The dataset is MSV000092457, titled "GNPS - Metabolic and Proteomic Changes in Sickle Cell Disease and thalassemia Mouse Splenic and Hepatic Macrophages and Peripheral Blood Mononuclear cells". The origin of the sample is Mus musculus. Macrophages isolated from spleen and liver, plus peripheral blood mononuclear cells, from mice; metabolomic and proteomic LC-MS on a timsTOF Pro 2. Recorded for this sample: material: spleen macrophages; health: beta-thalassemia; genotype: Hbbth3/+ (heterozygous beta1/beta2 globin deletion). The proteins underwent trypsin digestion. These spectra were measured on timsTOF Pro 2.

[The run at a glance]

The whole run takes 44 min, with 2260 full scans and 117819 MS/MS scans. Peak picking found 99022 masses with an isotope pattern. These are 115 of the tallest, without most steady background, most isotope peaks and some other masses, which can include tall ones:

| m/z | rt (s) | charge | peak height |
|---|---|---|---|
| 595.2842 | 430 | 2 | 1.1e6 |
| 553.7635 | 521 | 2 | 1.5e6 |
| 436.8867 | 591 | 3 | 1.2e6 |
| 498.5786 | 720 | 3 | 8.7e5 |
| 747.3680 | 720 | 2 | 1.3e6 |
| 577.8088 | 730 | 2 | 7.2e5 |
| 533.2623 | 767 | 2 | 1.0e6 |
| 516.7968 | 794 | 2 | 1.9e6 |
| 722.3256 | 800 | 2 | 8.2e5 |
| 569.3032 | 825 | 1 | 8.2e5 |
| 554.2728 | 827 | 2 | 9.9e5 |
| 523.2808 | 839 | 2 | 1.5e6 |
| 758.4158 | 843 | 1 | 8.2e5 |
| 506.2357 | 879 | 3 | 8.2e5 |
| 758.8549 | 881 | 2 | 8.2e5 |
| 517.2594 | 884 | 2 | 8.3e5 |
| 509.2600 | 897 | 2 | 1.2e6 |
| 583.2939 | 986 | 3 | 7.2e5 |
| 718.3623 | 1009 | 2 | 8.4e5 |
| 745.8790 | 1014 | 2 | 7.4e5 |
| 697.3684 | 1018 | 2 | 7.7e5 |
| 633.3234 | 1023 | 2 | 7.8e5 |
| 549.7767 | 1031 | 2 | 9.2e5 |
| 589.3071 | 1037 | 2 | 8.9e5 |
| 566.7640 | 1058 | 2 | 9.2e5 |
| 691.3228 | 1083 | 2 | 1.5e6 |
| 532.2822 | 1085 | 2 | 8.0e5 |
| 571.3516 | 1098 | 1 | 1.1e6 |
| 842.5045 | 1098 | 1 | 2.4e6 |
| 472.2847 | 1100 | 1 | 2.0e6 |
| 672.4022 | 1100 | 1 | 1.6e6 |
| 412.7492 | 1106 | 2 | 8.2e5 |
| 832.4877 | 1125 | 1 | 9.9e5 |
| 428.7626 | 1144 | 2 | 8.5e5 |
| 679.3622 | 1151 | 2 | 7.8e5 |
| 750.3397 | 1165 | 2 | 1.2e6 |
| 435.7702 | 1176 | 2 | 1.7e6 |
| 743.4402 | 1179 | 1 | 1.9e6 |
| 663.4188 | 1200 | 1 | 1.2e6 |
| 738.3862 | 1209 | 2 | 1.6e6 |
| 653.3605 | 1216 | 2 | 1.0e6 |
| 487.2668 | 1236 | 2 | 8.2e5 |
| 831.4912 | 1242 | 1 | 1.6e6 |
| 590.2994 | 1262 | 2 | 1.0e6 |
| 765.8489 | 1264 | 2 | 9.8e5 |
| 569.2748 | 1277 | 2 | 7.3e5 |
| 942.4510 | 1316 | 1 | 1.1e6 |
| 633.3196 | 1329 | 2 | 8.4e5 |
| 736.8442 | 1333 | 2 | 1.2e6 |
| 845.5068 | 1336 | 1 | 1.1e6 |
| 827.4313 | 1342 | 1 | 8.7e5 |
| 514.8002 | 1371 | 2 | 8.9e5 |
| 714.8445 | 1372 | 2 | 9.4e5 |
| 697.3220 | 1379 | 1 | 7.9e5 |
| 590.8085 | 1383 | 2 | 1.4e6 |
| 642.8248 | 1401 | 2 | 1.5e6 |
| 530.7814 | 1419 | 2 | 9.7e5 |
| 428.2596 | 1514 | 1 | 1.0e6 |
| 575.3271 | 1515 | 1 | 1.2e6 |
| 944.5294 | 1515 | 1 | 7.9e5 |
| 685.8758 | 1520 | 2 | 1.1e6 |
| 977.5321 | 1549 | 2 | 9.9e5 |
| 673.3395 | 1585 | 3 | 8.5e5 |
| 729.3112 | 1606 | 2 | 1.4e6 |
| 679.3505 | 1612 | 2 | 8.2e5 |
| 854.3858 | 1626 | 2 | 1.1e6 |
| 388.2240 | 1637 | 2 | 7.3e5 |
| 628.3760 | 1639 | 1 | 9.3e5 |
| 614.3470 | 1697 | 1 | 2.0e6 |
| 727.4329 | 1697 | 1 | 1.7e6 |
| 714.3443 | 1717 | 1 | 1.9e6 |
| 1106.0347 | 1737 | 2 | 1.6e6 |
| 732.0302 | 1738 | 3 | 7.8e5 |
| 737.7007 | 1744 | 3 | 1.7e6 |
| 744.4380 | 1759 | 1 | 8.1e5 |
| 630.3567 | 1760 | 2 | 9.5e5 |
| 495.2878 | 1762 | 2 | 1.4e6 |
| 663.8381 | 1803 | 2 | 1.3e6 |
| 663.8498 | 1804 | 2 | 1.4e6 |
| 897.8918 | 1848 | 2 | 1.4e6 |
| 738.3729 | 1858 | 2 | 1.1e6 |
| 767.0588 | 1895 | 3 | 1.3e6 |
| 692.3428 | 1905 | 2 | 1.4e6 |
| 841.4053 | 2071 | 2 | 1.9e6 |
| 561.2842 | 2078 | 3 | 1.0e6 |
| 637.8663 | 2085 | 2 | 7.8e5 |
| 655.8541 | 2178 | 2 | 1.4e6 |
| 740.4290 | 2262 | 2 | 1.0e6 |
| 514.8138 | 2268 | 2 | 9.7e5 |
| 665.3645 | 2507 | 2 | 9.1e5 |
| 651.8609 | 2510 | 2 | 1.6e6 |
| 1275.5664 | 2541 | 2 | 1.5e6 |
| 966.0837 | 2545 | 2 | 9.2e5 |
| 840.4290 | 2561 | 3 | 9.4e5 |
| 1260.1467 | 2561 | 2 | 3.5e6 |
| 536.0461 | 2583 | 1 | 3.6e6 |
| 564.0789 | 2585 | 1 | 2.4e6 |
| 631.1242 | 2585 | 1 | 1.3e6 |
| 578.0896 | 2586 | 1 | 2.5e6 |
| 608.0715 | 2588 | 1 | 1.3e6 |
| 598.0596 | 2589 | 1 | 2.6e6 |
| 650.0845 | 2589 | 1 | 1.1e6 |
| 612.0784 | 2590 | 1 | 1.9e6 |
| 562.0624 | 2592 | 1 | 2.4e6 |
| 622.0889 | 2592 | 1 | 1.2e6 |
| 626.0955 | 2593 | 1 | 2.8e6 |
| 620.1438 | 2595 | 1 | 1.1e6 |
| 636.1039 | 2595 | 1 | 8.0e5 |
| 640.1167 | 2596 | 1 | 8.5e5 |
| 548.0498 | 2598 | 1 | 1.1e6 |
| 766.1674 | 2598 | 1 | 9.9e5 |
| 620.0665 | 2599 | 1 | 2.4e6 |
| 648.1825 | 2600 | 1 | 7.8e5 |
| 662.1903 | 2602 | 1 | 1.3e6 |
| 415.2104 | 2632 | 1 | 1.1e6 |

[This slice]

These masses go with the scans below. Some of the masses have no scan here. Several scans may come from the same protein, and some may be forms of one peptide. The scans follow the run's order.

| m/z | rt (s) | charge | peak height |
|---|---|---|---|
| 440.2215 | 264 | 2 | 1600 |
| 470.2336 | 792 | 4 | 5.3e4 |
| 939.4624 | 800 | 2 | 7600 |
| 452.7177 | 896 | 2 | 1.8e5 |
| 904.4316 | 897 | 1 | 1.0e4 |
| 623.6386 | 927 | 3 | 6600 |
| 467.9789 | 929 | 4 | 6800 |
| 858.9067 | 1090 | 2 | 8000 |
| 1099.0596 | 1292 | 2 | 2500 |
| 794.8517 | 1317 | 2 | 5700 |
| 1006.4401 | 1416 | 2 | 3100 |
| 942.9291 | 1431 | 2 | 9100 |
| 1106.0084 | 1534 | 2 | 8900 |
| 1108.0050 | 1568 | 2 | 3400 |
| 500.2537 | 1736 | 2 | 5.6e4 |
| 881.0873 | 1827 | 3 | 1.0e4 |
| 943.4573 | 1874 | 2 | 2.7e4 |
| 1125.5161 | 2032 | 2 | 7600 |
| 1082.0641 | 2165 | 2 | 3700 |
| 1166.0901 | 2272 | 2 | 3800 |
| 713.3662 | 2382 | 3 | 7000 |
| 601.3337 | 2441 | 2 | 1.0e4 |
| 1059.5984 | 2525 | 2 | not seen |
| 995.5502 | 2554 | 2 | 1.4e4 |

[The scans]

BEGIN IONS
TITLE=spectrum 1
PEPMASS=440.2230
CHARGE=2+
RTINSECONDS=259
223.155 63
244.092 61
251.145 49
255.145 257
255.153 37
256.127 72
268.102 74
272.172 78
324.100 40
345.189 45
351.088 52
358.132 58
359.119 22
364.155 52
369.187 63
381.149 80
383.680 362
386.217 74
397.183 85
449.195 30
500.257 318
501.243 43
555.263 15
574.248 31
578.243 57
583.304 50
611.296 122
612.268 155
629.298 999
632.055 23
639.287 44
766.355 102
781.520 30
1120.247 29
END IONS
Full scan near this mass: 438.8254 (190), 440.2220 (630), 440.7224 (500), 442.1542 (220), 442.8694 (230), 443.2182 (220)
Plausible peptides: {"LHENNPR": "confident"}
From: Protein S100-A9 (S100a9, P31725)
What each peak is:
* 272.172 = y_2 +PR
* 386.217 = y_3 +N
* 500.257 = y_4 +N
* 629.298 = y_5 +E
* 766.355 = y_6 +H
* 383.680 = y_6++
* 255.145 = y_2-NH3
* 369.187 = y_3-NH3
* 611.296 = y_5-H2O
* 612.268 = y_5-NH3
* 223.155 = a_2
* 244.092 = internal EN
* 358.132 = internal ENN
* 381.149 = internal HEN

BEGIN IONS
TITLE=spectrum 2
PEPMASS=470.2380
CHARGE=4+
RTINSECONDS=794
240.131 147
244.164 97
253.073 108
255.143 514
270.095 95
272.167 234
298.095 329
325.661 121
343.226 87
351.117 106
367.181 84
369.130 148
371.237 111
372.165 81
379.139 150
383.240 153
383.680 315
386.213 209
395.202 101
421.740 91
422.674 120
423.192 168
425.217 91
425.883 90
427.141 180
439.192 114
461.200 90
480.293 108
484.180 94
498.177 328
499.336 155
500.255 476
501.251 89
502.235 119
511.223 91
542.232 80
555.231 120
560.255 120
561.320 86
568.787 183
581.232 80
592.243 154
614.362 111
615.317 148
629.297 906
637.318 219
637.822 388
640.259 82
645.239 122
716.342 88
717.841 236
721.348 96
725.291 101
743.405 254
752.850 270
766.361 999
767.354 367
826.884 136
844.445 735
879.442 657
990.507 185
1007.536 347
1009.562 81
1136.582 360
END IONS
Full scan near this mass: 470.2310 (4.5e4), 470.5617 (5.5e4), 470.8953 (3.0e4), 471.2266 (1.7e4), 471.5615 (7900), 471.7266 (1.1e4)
Against scan 1, the neutral mass is about 998.49 Da heavier. Recurring here: scan 1's y_2, y_3, y_4, y_5, y_6 and y_6++.
Plausible peptides: {"LIFAC[+57.0215]HEKLHENNPR": "confident"}
From: Protein S100-A9 (S100a9, P31725)
What each peak is:
* 272.167 = y_2 +PR
* 386.213 = y_3 +N
* 500.255 = y_4 +N
* 629.297 = y_5 +E
* 766.361 = y_6 +H
* 383.680 = y_6++
* 879.442 = y_7 +L
* 1007.536 = y_8 +K
* 1136.582 = y_9 +E
* 568.787 = y_9++
* 637.318 = y_10++ +H
* 425.217 = y_10+++
* 752.850 = y_12++ +AC[+57.0215]
* 502.235 = y_12+++
* 255.143 = y_2-NH3
* 990.507 = y_8-NH3
* 298.095 = internal C[+57.0215]H
* 369.130 = internal AC[+57.0215]H
* 379.139 = internal FAC[+57.0215]
* 395.202 = internal HEK
* 427.141 = internal C[+57.0215]HE
* 498.177 = internal AC[+57.0215]HE
* 555.231 = internal C[+57.0215]HEK

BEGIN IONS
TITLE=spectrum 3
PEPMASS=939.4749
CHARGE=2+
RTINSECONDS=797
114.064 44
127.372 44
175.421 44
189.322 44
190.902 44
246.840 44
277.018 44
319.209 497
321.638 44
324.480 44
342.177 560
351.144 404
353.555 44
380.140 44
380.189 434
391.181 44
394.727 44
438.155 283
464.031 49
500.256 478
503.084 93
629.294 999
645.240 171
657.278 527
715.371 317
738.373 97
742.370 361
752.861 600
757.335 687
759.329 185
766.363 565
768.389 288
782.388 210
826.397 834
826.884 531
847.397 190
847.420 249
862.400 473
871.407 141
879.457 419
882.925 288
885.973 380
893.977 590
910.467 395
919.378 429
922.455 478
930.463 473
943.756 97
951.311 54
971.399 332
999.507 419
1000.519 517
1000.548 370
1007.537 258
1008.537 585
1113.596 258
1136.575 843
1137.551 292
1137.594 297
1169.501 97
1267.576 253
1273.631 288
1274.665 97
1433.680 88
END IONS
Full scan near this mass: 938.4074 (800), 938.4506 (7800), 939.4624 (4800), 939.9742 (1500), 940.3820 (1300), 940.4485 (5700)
The same neutral mass as scan 2, at another charge and at about the same time. Shared peaks include that scan's y_4, y_5, y_6, y_7, y_8, y_9 and y_12++.
Plausible peptides: {"LIFAC[+57.0215]HEKLHENNPR": "confident"}
From: Protein S100-A9 (S100a9, P31725)
What each peak is:
* 500.256 = y_4
* 629.294 = y_5 +E
* 766.363 = y_6 +H
* 879.457 = y_7 +L
* 1007.537 = y_8 +K
* 1136.575 = y_9 +E
* 1273.631 = y_10 +H
* 1433.680 = y_11 +C[+57.0215]
* 752.861 = y_12++ +A
* 826.397 = y_13++ +F
* 882.925 = y_14++ +I
* 742.370 = b_6
* 871.407 = b_7 +E
* 999.507 = b_8 +K
* 862.400 = y_7-NH3
* 738.373 = b_12-NH3++
* 930.463 = prec-H2O++

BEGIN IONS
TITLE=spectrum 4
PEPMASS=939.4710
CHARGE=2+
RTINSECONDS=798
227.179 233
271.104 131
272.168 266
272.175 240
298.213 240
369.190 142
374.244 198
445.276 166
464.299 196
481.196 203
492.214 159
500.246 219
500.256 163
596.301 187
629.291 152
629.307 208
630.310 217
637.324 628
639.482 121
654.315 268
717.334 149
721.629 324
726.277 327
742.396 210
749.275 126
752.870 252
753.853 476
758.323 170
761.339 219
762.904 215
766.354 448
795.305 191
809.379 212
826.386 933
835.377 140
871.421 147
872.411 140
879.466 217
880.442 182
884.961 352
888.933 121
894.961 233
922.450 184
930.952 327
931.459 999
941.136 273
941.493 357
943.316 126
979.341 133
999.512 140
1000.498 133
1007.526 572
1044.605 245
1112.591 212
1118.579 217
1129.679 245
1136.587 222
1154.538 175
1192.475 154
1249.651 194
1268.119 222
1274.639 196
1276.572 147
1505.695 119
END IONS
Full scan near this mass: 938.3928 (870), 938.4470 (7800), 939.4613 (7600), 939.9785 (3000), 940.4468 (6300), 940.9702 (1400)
The same neutral mass as scan 2, at another charge and at about the same time. Shared peaks include that scan's y_2, y_4, y_5, y_6, y_8, y_9 and y_10++.
Plausible peptides: {"LIFAC[+57.0215]HEKLHENNPR": "confident"}
From: Protein S100-A9 (S100a9, P31725)
What each peak is:
* 272.175 = y_2 +PR
* 500.256 = y_4 +NN
* 629.307 = y_5 +E
* 766.354 = y_6 +H
* 1007.526 = y_8 +KL
* 1136.587 = y_9 +E
* 637.324 = y_10++ +H
* 717.334 = y_11++ +C[+57.0215]
* 752.870 = y_12++ +A
* 826.386 = y_13++ +F
* 227.179 = b_2 +LI
* 374.244 = b_3 +F
* 445.276 = b_4 +A
* 871.421 = b_7 +C[+57.0215]HE
* 999.512 = b_8 +K
* 1112.591 = b_9 +L
* 1249.651 = b_10 +H
* 369.190 = y_3-NH3
* 1118.579 = y_9-H2O
* 930.952 = prec-NH3++

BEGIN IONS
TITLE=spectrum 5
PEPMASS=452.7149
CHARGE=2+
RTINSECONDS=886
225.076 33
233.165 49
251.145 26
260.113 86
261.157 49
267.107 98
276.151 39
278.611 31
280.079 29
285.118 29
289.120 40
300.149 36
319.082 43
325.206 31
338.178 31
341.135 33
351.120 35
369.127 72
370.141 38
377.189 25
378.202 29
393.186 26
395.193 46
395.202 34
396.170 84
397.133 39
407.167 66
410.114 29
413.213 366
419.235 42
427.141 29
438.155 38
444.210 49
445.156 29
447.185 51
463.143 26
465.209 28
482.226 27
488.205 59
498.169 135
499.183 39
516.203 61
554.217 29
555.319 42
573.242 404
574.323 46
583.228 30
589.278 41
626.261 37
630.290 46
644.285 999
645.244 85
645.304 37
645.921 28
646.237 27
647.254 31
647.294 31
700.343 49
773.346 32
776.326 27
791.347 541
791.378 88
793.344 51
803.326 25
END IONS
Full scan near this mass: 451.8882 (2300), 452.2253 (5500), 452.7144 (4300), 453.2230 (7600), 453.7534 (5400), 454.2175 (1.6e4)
Plausible peptides: {"IFAC[+57.0215]HEK": "confident"}
From: Protein S100-A9 (S100a9, P31725)
What each peak is:
* 276.151 = y_2 +EK
* 413.213 = y_3 +H
* 573.242 = y_4 +C[+57.0215]
* 644.285 = y_5 +A
* 791.347 = y_6 +F
* 261.157 = b_2 +IF
* 395.202 = y_3-H2O
* 278.611 = y_4-NH3++
* 626.261 = y_5-H2O
* 773.346 = y_6-H2O
* 233.165 = a_2
* 444.210 = prec-NH3++
* 267.107 = internal HE
* 516.203 = internal FAC[+57.0215]H

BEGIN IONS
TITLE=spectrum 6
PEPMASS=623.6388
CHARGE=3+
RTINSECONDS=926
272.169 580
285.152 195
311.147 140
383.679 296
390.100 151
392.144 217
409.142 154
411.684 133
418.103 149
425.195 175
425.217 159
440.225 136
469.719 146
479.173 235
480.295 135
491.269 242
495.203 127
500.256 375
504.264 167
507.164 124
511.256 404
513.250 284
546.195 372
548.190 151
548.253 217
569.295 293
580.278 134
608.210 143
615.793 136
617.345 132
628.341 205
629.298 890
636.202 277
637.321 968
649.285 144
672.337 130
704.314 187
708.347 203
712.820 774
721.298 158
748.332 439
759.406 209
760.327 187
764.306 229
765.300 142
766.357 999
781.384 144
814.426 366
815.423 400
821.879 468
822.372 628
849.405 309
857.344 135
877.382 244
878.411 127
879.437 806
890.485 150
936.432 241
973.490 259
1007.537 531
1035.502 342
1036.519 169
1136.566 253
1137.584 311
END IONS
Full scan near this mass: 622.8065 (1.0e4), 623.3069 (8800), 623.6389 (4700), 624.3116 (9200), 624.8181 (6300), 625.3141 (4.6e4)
Compared with scan 2, the neutral mass is about 9.03 Da lighter. The peaks in common include scan 2's y_4, y_5, y_6, y_6++, y_7, y_8, y_9 and y_10++. Moved by the same mass, divided by the ion's charge: scan 2's y_12++ to 748.332.
Plausible peptides: {"LIFAC[+47.9847]HEKLHENNPR": "probable"}
From: Protein S100-A9 (S100a9, P31725)
What each peak is:
* 272.169 = y_2 +PR
* 500.256 = y_4 +NN
* 629.298 = y_5 +E
* 766.357 = y_6 +H
* 383.679 = y_6++
* 879.437 = y_7 +L
* 440.225 = y_7++
* 1007.537 = y_8 +K
* 504.264 = y_8++
* 1136.566 = y_9 +E
* 637.321 = y_10++ +H
* 712.820 = y_11++ +C[+47.9847]
* 748.332 = y_12++ +A
* 821.879 = y_13++ +F
* 548.253 = y_13+++
* 878.411 = y_14++ +I
* 704.314 = y_11-NH3++
* 418.103 = internal C[+47.9847]HE
* 507.164 = internal FAC[+47.9847]H
* 546.195 = internal C[+47.9847]HEK

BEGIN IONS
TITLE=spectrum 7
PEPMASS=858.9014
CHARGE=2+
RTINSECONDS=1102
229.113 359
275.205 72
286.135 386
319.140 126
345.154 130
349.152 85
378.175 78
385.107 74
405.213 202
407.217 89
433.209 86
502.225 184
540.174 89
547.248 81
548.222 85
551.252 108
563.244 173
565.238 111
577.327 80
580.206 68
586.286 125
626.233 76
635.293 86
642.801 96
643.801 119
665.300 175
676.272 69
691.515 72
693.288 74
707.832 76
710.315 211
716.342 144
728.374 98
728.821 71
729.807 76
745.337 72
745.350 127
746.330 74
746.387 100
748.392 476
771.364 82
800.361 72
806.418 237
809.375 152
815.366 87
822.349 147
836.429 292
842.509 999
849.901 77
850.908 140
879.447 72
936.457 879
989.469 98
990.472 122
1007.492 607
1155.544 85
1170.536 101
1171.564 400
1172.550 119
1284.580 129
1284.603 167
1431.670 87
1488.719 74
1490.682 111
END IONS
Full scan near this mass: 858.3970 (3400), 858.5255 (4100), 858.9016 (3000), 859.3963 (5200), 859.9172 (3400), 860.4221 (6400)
Plausible peptides: {"VEGFNYAGMGNSTNKK": "confident"}
From: ATP-dependent RNA helicase A (Dhx9, O70133)
What each peak is:
* 275.205 = y_2 +KK
* 577.327 = y_5 +STN
* 748.392 = y_7 +GN
* 879.447 = y_8 +M
* 936.457 = y_9 +G
* 1007.492 = y_10 +A
* 1170.536 = y_11 +Y
* 1284.603 = y_12 +N
* 642.801 = y_12++
* 1431.670 = y_13 +F
* 716.342 = y_13++
* 1488.719 = y_14 +G
* 809.375 = y_15++ +E
* 286.135 = b_3 +VEG
* 433.209 = b_4 +F
* 547.248 = b_5 +N
* 710.315 = b_6 +Y
* 989.469 = y_10-H2O
* 990.472 = y_10-NH3
* 707.832 = y_13-NH3++
* 800.361 = y_15-H2O++
* 693.288 = b_6-NH3
* 405.213 = a_4
* 849.901 = prec-H2O++
* 319.140 = internal GFN
* 349.152 = internal NYA

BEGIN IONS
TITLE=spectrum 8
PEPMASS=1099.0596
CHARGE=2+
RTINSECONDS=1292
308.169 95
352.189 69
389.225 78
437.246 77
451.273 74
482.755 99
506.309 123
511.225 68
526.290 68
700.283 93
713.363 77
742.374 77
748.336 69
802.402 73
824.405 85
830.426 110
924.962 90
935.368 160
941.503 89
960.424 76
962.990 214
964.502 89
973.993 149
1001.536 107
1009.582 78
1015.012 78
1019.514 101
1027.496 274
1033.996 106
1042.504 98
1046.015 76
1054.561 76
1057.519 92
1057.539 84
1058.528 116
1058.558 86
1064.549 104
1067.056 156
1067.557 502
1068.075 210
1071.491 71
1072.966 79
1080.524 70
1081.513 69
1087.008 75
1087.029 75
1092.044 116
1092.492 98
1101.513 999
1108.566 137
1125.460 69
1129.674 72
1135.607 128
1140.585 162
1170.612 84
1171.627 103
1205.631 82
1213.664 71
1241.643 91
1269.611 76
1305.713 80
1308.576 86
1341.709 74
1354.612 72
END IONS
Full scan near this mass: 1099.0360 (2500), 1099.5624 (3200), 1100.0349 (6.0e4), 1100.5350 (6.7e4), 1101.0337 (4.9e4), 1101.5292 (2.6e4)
Plausible peptides: {"LHTVYQSVELPETHQM[+15.9949]LR": "probable"}
From: Short-chain specific acyl-CoA dehydrogenase, mitochondrial (Acads, Q07417)
What each peak is:
* 1027.496 = y_8
* 1140.585 = y_9 +L
* 1269.611 = y_10 +E
* 973.993 = y_16++
* 1042.504 = y_17++ +H
* 451.273 = b_4
* 742.374 = b_6 +YQ
* 1057.539 = b_9 +SVE
* 1170.612 = b_10 +L
* 1205.631 = y_10-CH4SO
* 1033.996 = y_17-NH3++
* 1067.056 = prec-CH4SO++

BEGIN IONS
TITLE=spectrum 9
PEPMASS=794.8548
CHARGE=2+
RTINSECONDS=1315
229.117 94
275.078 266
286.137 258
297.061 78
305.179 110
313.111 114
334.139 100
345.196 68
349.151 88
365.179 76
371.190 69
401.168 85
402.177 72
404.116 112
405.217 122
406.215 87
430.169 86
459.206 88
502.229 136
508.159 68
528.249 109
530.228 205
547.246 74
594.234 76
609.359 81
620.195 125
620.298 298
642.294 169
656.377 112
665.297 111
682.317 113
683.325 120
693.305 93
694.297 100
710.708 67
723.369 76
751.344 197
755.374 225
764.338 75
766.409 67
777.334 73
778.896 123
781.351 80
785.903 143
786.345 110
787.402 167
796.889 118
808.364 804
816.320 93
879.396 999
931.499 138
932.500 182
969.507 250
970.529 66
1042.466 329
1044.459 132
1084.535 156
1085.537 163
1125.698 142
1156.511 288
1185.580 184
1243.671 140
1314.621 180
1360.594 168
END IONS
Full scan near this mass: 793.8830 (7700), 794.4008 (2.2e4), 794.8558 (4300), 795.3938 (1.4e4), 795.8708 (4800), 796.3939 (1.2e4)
Against scan 7, the neutral mass is about 128.09 Da lighter. Shared peaks include scan 7's b_3 and b_5. Shifted by that mass: scan 7's y_7 to 620.298 (y_6 here), y_8 to 751.344 (y_7 here), y_9 to 808.364 (y_8 here), y_10 to 879.396 (y_9 here), y_11 to 1042.466 (y_10 here).
Plausible peptides: {"VEGFNYAGMGNSTNK": "confident"}
From: ATP-dependent RNA helicase A (Dhx9, O70133)
What each peak is:
* 620.298 = y_6
* 751.344 = y_7 +M
* 808.364 = y_8 +G
* 879.396 = y_9 +A
* 1042.466 = y_10 +Y
* 1156.511 = y_11 +N
* 1360.594 = y_13 +GF
* 229.117 = b_2 +VE
* 286.137 = b_3 +G
* 547.246 = b_5 +FN
* 781.351 = b_7 +YA
* 530.228 = b_5-NH3
* 764.338 = b_7-NH3
* 786.345 = prec-NH3++
* 334.139 = internal EGF
* 349.151 = internal NYA

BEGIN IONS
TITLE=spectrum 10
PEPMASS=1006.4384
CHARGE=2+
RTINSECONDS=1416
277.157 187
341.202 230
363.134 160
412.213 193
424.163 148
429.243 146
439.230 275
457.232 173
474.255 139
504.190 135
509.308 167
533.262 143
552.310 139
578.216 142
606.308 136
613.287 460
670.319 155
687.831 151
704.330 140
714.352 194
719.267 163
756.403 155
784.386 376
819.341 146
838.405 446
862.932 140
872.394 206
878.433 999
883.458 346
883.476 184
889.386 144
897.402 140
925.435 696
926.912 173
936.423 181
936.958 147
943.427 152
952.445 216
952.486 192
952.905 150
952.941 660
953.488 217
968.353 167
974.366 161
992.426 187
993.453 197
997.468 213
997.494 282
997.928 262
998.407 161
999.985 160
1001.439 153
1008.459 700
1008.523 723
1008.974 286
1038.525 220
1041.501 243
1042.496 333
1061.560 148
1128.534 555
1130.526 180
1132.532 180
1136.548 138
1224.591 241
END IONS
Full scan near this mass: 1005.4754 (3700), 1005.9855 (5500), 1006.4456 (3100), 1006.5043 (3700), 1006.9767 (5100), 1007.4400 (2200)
Plausible peptides: {"FSGW[+31.9898]YDADLSPAGHEEAK": "unlikely"}
From: Phosphoglycerate mutase 1 (Pgam1, Q9DBJ1), if the peptide is right
What each peak is:
* 613.287 = y_5
* 670.319 = y_6 +G
* 838.405 = y_8 +PA
* 925.435 = y_9 +S
* 1038.525 = y_10 +L
* 1224.591 = y_12 +AD
* 889.386 = y_16++
* 974.366 = b_8
* 997.928 = prec-NH3++

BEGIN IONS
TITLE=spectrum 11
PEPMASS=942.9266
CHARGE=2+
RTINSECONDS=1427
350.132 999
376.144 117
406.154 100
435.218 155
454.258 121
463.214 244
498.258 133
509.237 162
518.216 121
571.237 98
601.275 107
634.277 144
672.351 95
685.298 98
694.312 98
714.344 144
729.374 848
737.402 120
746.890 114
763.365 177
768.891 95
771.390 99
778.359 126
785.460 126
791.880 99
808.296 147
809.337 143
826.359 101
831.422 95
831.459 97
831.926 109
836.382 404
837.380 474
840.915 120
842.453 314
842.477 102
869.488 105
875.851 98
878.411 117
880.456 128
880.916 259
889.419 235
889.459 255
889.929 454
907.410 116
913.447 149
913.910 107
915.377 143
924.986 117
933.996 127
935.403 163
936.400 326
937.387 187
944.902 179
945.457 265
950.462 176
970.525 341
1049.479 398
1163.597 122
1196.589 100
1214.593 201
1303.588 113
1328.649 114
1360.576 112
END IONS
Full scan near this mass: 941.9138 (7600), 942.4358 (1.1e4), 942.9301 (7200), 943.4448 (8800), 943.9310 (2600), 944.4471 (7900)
Plausible peptides: not identified

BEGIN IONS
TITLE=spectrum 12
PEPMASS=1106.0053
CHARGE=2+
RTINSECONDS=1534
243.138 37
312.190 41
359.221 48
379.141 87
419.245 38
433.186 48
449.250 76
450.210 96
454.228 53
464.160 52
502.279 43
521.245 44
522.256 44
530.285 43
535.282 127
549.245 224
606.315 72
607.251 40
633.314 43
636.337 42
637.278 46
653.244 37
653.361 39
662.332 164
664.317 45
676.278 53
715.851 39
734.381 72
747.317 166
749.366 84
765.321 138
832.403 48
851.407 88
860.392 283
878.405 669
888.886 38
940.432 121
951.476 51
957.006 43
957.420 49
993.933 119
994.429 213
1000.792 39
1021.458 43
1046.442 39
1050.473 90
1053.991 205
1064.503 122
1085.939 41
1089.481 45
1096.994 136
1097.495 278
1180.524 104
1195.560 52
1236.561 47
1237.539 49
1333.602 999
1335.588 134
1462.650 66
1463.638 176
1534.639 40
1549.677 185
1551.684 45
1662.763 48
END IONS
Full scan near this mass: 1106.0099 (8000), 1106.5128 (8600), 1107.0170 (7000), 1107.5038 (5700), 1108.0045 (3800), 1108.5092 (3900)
Plausible peptides: {"IGC[+57.0215]FALSEPGN[+0.9840]GSDAGAASTTAR": "probable"}
From: Short-chain specific acyl-CoA dehydrogenase, mitochondrial (Acads, Q07417)
What each peak is:
* 535.282 = y_5
* 606.315 = y_6 +A
* 734.381 = y_8 +GA
* 1064.503 = y_12
* 1236.561 = y_14 +GN[+0.9840]
* 1333.602 = y_15 +P
* 1462.650 = y_16 +E
* 1549.677 = y_17 +S
* 1662.763 = y_18 +L
* 549.245 = b_5
* 662.332 = b_6 +L
* 749.366 = b_7 +S
* 878.405 = b_8 +E
* 1534.639 = b_16
* 860.392 = b_8-H2O
* 1096.994 = prec-H2O++
* 1097.495 = prec-NH3++
* 379.141 = internal C[+57.0215]FA

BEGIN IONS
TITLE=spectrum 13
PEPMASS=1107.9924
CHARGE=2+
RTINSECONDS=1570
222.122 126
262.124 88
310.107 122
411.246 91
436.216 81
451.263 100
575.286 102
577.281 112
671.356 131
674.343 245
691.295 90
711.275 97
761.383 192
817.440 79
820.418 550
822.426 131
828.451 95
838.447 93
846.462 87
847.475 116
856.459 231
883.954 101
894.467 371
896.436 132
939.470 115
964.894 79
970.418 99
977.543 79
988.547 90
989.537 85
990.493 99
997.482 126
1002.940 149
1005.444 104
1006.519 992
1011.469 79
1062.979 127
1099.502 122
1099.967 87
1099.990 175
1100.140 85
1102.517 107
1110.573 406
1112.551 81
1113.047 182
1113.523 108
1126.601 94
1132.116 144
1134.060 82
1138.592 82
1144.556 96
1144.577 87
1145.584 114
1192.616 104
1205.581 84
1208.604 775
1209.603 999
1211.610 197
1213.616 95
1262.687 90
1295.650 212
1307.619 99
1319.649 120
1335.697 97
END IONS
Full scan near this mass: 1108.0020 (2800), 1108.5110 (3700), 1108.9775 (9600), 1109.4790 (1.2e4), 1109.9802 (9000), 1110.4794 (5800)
Plausible peptides: {"GHDDLGDHYLDC[+57.0215]GDLSNALK": "possible"}
From: COP9 signalosome complex subunit 1 (Gps1, Q99LD4), if the peptide is right
What each peak is:
* 817.440 = y_8
* 1205.581 = y_11 +LDC[+57.0215]

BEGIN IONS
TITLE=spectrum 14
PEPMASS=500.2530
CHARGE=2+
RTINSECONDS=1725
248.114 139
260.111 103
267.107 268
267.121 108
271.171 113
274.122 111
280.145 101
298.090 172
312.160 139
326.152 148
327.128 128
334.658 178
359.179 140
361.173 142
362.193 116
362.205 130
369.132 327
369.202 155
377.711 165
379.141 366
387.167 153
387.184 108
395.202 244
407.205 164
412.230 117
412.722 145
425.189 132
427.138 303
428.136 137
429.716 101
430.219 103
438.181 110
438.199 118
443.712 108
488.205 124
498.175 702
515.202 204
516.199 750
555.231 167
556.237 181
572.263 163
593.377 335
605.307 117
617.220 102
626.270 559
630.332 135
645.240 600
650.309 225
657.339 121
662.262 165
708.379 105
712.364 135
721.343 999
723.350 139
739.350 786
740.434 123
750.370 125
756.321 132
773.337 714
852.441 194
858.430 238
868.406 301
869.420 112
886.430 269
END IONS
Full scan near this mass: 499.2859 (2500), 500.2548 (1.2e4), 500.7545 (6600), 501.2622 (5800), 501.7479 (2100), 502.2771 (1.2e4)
Against scan 3, this peptide measures about 878.44 Da lighter. Moved by the same mass, divided by the ion's charge: that scan's y_11 to 555.231 (y_4 here), y_13++ to 387.167 (y_6++ here), y_14++ to 443.712 (y_7++ here).
Plausible peptides: {"LIFAC[+57.0215]HE[-18.0106]K": "likely"}
From: Protein S100-A9 (S100a9, P31725), if the peptide is right
What each peak is:
* 395.202 = y_3 +HE[-18.0106]K
* 555.231 = y_4 +C[+57.0215]
* 626.270 = y_5 +A
* 773.337 = y_6 +F
* 387.167 = y_6++
* 886.430 = y_7 +I
* 443.712 = y_7++
* 605.307 = b_5
* 756.321 = y_6-NH3
* 868.406 = y_7-H2O

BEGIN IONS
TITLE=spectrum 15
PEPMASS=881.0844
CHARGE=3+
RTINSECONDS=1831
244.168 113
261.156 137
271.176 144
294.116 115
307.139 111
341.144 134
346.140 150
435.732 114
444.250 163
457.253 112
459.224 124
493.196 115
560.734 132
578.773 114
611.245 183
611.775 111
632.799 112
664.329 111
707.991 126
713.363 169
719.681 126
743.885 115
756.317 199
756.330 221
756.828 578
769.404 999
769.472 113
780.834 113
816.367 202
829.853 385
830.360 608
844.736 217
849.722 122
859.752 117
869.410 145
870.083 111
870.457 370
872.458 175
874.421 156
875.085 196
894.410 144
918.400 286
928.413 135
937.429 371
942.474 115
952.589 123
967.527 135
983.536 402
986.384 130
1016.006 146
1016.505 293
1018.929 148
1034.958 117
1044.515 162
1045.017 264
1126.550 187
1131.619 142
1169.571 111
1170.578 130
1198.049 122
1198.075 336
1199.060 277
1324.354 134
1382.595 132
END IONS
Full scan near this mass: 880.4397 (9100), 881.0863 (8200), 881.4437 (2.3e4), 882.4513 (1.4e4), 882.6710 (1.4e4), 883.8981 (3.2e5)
Plausible peptides: unassigned

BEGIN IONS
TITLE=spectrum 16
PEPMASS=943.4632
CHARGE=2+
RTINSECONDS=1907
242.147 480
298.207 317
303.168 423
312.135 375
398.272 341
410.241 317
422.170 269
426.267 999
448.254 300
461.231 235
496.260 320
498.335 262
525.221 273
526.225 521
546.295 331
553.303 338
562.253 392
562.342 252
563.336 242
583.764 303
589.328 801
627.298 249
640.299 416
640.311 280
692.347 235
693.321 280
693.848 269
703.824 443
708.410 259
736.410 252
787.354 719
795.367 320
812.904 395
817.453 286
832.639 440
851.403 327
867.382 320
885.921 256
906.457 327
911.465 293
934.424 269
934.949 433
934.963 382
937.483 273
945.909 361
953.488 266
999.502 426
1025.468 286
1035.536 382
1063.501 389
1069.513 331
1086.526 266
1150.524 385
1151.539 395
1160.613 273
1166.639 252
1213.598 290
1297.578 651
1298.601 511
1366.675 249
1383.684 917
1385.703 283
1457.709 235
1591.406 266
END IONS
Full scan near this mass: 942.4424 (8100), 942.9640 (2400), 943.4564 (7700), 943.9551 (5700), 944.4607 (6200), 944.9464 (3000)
Plausible peptides: {"ALIQYFSPYVSADM[+15.9949]HK": "probable"}
From: COP9 signalosome complex subunit 1 (Gps1, Q99LD4)
What each peak is:
* 1063.501 = y_9
* 1150.524 = y_10 +S
* 1297.578 = y_11 +F
* 851.403 = y_14++ +IQY
* 298.207 = b_3 +ALI
* 426.267 = b_4 +Q
* 589.328 = b_5 +Y
* 736.410 = b_6 +F
* 1086.526 = y_10-CH4SO
* 640.299 = y_11-H2O++
* 398.272 = a_4
* 708.410 = a_6
* 911.465 = prec-CH4SO++
* 934.949 = prec-NH3++
* 526.225 = internal QYFS

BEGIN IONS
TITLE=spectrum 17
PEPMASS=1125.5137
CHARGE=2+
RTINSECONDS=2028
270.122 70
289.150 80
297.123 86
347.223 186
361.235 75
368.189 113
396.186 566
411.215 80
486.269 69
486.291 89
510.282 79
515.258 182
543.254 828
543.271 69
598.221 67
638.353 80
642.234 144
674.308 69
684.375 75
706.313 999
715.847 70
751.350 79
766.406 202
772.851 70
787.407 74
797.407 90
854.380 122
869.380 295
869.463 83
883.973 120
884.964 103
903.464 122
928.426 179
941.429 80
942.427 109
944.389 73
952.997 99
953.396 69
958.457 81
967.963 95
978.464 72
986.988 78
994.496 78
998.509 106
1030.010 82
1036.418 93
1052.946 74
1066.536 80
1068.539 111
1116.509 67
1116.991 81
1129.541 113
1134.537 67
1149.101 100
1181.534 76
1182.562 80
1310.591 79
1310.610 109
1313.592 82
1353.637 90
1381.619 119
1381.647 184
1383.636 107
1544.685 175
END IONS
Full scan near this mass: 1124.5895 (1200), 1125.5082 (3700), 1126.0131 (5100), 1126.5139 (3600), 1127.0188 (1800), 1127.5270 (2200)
Plausible peptides: unknown

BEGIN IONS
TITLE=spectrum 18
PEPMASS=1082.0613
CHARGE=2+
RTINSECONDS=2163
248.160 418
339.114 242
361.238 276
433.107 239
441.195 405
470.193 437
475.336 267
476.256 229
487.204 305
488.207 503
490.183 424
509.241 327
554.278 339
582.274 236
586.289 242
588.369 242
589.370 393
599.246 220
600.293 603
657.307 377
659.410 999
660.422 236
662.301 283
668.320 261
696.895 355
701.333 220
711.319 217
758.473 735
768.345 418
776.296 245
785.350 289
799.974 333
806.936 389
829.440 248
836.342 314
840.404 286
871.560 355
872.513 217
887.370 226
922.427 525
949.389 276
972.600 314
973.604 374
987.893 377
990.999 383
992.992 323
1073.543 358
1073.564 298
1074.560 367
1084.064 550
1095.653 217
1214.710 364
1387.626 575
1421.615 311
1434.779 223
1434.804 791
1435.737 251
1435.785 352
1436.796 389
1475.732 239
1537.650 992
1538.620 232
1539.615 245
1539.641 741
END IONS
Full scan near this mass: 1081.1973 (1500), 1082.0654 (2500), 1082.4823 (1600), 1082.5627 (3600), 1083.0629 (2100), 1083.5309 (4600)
Plausible peptides: {"ELEDLEGYQNTIVAGGLITK": "confident"}
From: Pre-mRNA-processing factor 40 homolog A (Prpf40a, Q9R1C7)
What each peak is:
* 248.160 = y_2 +TK
* 361.238 = y_3 +I
* 588.369 = y_6 +GGL
* 659.410 = y_7 +A
* 758.473 = y_8 +V
* 871.560 = y_9 +I
* 972.600 = y_10 +T
* 1214.710 = y_12 +QN
* 1434.804 = y_14 +GY
* 487.204 = b_4
* 600.293 = b_5 +L
* 582.274 = b_5-H2O
* 711.319 = b_6-H2O
* 768.345 = b_7-H2O
* 1387.626 = b_12-H2O
* 1073.543 = prec-NH3++
* 973.604 = y_10 13C

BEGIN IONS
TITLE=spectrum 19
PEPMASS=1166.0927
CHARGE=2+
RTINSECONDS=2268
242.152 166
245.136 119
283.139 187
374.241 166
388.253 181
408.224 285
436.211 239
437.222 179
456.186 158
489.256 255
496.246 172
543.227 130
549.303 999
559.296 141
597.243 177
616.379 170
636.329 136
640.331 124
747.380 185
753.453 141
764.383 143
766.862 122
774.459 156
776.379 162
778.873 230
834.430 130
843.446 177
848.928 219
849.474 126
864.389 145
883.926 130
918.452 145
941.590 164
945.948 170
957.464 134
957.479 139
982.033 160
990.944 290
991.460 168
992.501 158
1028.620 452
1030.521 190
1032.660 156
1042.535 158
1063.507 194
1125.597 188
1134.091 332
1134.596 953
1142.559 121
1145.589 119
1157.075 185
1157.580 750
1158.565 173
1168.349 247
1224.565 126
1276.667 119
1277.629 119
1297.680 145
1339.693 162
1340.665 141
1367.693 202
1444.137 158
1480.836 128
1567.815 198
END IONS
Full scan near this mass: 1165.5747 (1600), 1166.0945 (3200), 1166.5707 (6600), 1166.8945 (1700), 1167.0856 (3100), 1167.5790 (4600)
Plausible peptides: {"[-17.0265]-QPNIISQLDPVNEHM[+15.9949]LNTIR": "probable"}
From: ATP-dependent RNA helicase A (Dhx9, O70133)
What each peak is:
* 616.379 = y_5
* 1339.693 = y_11
* 1567.815 = y_13 +LD
* 436.211 = b_4
* 549.303 = b_5 +I
* 636.329 = b_6 +S
* 764.383 = b_7 +Q
* 992.501 = b_9 +LD
* 747.380 = b_7-NH3
* 776.379 = b_14-NH3++
* 408.224 = a_4
* 1134.091 = prec-CH4SO++
* 1157.075 = prec-H2O++
* 1157.580 = prec-NH3++

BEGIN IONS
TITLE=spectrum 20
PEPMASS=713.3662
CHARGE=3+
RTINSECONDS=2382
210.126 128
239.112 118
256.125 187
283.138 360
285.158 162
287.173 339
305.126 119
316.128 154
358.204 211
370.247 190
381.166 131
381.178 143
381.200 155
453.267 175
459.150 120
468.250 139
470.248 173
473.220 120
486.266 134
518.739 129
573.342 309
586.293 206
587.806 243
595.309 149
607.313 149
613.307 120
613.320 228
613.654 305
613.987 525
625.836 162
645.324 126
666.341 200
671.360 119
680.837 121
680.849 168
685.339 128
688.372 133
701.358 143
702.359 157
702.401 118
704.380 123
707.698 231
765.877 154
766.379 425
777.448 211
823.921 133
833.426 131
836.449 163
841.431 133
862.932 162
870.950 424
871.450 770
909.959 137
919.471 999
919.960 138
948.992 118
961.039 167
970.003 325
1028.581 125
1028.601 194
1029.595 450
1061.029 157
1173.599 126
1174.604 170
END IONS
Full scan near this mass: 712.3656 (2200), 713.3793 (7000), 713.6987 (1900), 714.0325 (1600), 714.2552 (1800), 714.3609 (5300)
Plausible peptides: {"QATPPIELDAVWEDIRER": "probable"}
From: Pre-mRNA-processing factor 40 homolog A (Prpf40a, Q9R1C7)
What each peak is:
* 573.342 = y_4
* 287.173 = y_4++
* 688.372 = y_5 +D
* 1173.599 = y_9
* 701.358 = y_11++ +LD
* 765.877 = y_12++ +E
* 870.950 = y_14++ +PI
* 919.471 = y_15++ +P
* 613.320 = y_15+++
* 970.003 = y_16++ +T
* 283.138 = b_3-H2O
* 381.178 = b_4-NH3
* 833.426 = b_8-NH3
* 707.698 = prec-NH3+++
* 453.267 = internal PIEL
* 613.654 = y_15+++ 13C
* 613.987 = y_15+++ 13C2
* 871.450 = y_14++ 13C
* 1174.604 = y_9 13C

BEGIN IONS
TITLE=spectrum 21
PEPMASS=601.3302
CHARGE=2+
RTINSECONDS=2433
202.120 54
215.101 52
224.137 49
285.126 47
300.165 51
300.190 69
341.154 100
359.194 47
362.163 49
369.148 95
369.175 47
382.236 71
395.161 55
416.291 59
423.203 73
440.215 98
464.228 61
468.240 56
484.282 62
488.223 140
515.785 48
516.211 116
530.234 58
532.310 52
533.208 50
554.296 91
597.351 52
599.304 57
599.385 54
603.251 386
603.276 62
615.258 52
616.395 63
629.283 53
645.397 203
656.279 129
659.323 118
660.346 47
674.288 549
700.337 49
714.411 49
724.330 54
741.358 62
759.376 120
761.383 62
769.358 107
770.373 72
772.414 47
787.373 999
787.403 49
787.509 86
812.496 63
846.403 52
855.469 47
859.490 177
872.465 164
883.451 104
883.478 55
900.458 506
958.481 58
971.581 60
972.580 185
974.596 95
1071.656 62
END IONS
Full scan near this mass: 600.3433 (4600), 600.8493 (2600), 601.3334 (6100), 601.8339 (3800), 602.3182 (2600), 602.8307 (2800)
Plausible peptides: {"SGSHFSAILLGL": "confident"}
From: Erythroferrone (Erfe, Q6PGN1)
What each peak is:
* 369.148 = b_4
* 603.251 = b_6 +FS
* 674.288 = b_7 +A
* 787.373 = b_8 +I
* 900.458 = b_9 +L
* 656.279 = b_7-H2O
* 769.358 = b_8-H2O
* 341.154 = a_4
* 759.376 = a_8
* 872.465 = a_9

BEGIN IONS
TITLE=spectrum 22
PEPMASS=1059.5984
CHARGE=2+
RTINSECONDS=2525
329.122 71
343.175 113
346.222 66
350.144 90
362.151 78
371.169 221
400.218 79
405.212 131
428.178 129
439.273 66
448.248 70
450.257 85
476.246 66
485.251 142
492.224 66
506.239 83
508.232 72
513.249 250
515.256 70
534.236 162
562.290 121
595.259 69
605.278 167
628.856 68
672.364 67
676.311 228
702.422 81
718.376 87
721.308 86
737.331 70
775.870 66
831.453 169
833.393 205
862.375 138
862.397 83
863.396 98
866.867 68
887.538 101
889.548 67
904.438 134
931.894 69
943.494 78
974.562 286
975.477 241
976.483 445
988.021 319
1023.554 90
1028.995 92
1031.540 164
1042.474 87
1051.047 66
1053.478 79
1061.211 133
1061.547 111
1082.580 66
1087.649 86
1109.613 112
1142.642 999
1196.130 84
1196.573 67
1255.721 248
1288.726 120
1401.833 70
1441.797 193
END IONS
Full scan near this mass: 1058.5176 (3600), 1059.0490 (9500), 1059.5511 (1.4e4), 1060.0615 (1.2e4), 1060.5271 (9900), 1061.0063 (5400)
Plausible peptides: {"KFEAEILEAISSNSVVIIR": "probable"}
From: ATP-dependent RNA helicase A (Dhx9, O70133)
What each peak is:
* 887.538 = y_8
* 974.562 = y_9 +S
* 1087.649 = y_10 +I
* 405.212 = b_3 +KFE
* 476.246 = b_4 +A
* 718.376 = b_6 +EI
* 831.453 = b_7 +L
* 1031.540 = b_9 +EA
Likely interfering peptide: AAPC[+57.0215]IYWLPLTESQIVQK [z=2] - b_5 513.249, b_6 676.311, b_7 862.397, b_8 975.477, y_10 1142.642, y_11 1255.721, y_12 1441.797

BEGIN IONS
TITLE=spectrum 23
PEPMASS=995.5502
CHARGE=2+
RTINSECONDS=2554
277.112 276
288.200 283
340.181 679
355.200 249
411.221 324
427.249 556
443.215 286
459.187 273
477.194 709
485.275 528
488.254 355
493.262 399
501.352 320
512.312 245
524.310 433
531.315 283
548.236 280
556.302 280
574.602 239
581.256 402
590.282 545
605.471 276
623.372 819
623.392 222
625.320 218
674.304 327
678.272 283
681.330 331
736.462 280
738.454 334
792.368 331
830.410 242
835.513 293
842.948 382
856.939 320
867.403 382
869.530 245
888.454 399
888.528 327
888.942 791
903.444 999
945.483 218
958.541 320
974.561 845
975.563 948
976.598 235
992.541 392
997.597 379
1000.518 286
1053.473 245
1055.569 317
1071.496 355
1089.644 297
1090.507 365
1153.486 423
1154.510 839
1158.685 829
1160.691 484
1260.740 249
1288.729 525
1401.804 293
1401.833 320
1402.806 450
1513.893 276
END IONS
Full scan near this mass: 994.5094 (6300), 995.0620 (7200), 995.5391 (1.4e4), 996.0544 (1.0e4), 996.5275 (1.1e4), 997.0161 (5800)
Against scan 22, the neutral mass is about 128.10 Da lighter. Shared peaks include that scan's y_9. Shifted by that mass: that scan's b_6 to 590.282 (b_5 here), b_9 to 903.444 (b_8 here).
Plausible peptides: {"FEAEILEAISSNSVVIIR": "probable"}
From: ATP-dependent RNA helicase A (Dhx9, O70133)
What each peak is:
* 288.200 = y_2 +IR
* 974.561 = y_9
* 1158.685 = y_11 +AI
* 1513.893 = y_14 +ILE
* 477.194 = b_4
* 590.282 = b_5 +I
* 903.444 = b_8 +LEA
* 459.187 = b_4-H2O
* 975.563 = y_9 13C

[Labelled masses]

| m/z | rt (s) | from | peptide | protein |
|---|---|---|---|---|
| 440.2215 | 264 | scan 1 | LHENNPR | S100a9 |
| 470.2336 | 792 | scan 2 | LIFAC[+57.0215]HEKLHENNPR | S100a9 |
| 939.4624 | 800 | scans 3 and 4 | LIFAC[+57.0215]HEKLHENNPR | S100a9 |
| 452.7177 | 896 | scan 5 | IFAC[+57.0215]HEK | S100a9 |
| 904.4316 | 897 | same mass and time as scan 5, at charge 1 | IFAC[+57.0215]HEK | S100a9 |
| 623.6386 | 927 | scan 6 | LIFAC[+47.9847]HEKLHENNPR | S100a9 |
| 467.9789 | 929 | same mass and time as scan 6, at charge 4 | LIFAC[+47.9847]HEKLHENNPR | S100a9 |
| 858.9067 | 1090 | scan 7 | VEGFNYAGMGNSTNKK | Dhx9 |
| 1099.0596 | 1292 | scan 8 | LHTVYQSVELPETHQM[+15.9949]LR | Acads |
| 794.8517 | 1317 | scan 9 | VEGFNYAGMGNSTNK | Dhx9 |
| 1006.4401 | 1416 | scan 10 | FSGW[+31.9898]YDADLSPAGHEEAK (only a guess) | Pgam1, if the peptide is right |
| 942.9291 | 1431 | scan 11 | unassigned | - |
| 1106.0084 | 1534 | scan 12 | IGC[+57.0215]FALSEPGN[+0.9840]GSDAGAASTTAR | Acads |
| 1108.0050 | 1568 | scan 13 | GHDDLGDHYLDC[+57.0215]GDLSNALK (uncertain) | Gps1, if the peptide is right |
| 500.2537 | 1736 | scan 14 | LIFAC[+57.0215]HE[-18.0106]K (uncertain) | S100a9, if the peptide is right |
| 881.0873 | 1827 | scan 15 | unassigned | - |
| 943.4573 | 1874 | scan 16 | ALIQYFSPYVSADM[+15.9949]HK | Gps1 |
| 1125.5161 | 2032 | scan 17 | unassigned | - |
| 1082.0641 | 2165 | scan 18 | ELEDLEGYQNTIVAGGLITK | Prpf40a |
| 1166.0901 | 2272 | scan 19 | [-17.0265]-QPNIISQLDPVNEHM[+15.9949]LNTIR | Dhx9 |
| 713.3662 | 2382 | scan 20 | QATPPIELDAVWEDIRER | Prpf40a |
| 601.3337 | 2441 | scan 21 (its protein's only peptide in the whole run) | SGSHFSAILLGL | Erfe (rests on one peptide) |
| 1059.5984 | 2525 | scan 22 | KFEAEILEAISSNSVVIIR | Dhx9 |
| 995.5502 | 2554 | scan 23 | FEAEILEAISSNSVVIIR | Dhx9 |

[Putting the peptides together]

- Scans 1, 2, 3, 4, 5 and 6: 3 peptides of Protein S100-A9 (S100a9, P31725). These scans cover residues 87-101 of its 113 residues. Scan 14 may belong here too.
- Scans 7, 9, 19, 22 and 23: 5 peptides of ATP-dependent RNA helicase A (Dhx9, O70133). These scans cover residues 40-55, 394-412 and 1118-1137 of its 1380 residues.
- Scans 8 and 12: 2 peptides of Short-chain specific acyl-CoA dehydrogenase, mitochondrial (Acads, Q07417). These scans cover residues 25-42 and 149-171 of its 412 residues.
- Scans 18 and 20: 2 peptides of Pre-mRNA-processing factor 40 homolog A (Prpf40a, Q9R1C7). These scans cover residues 214-233 and 752-769 of its 953 residues.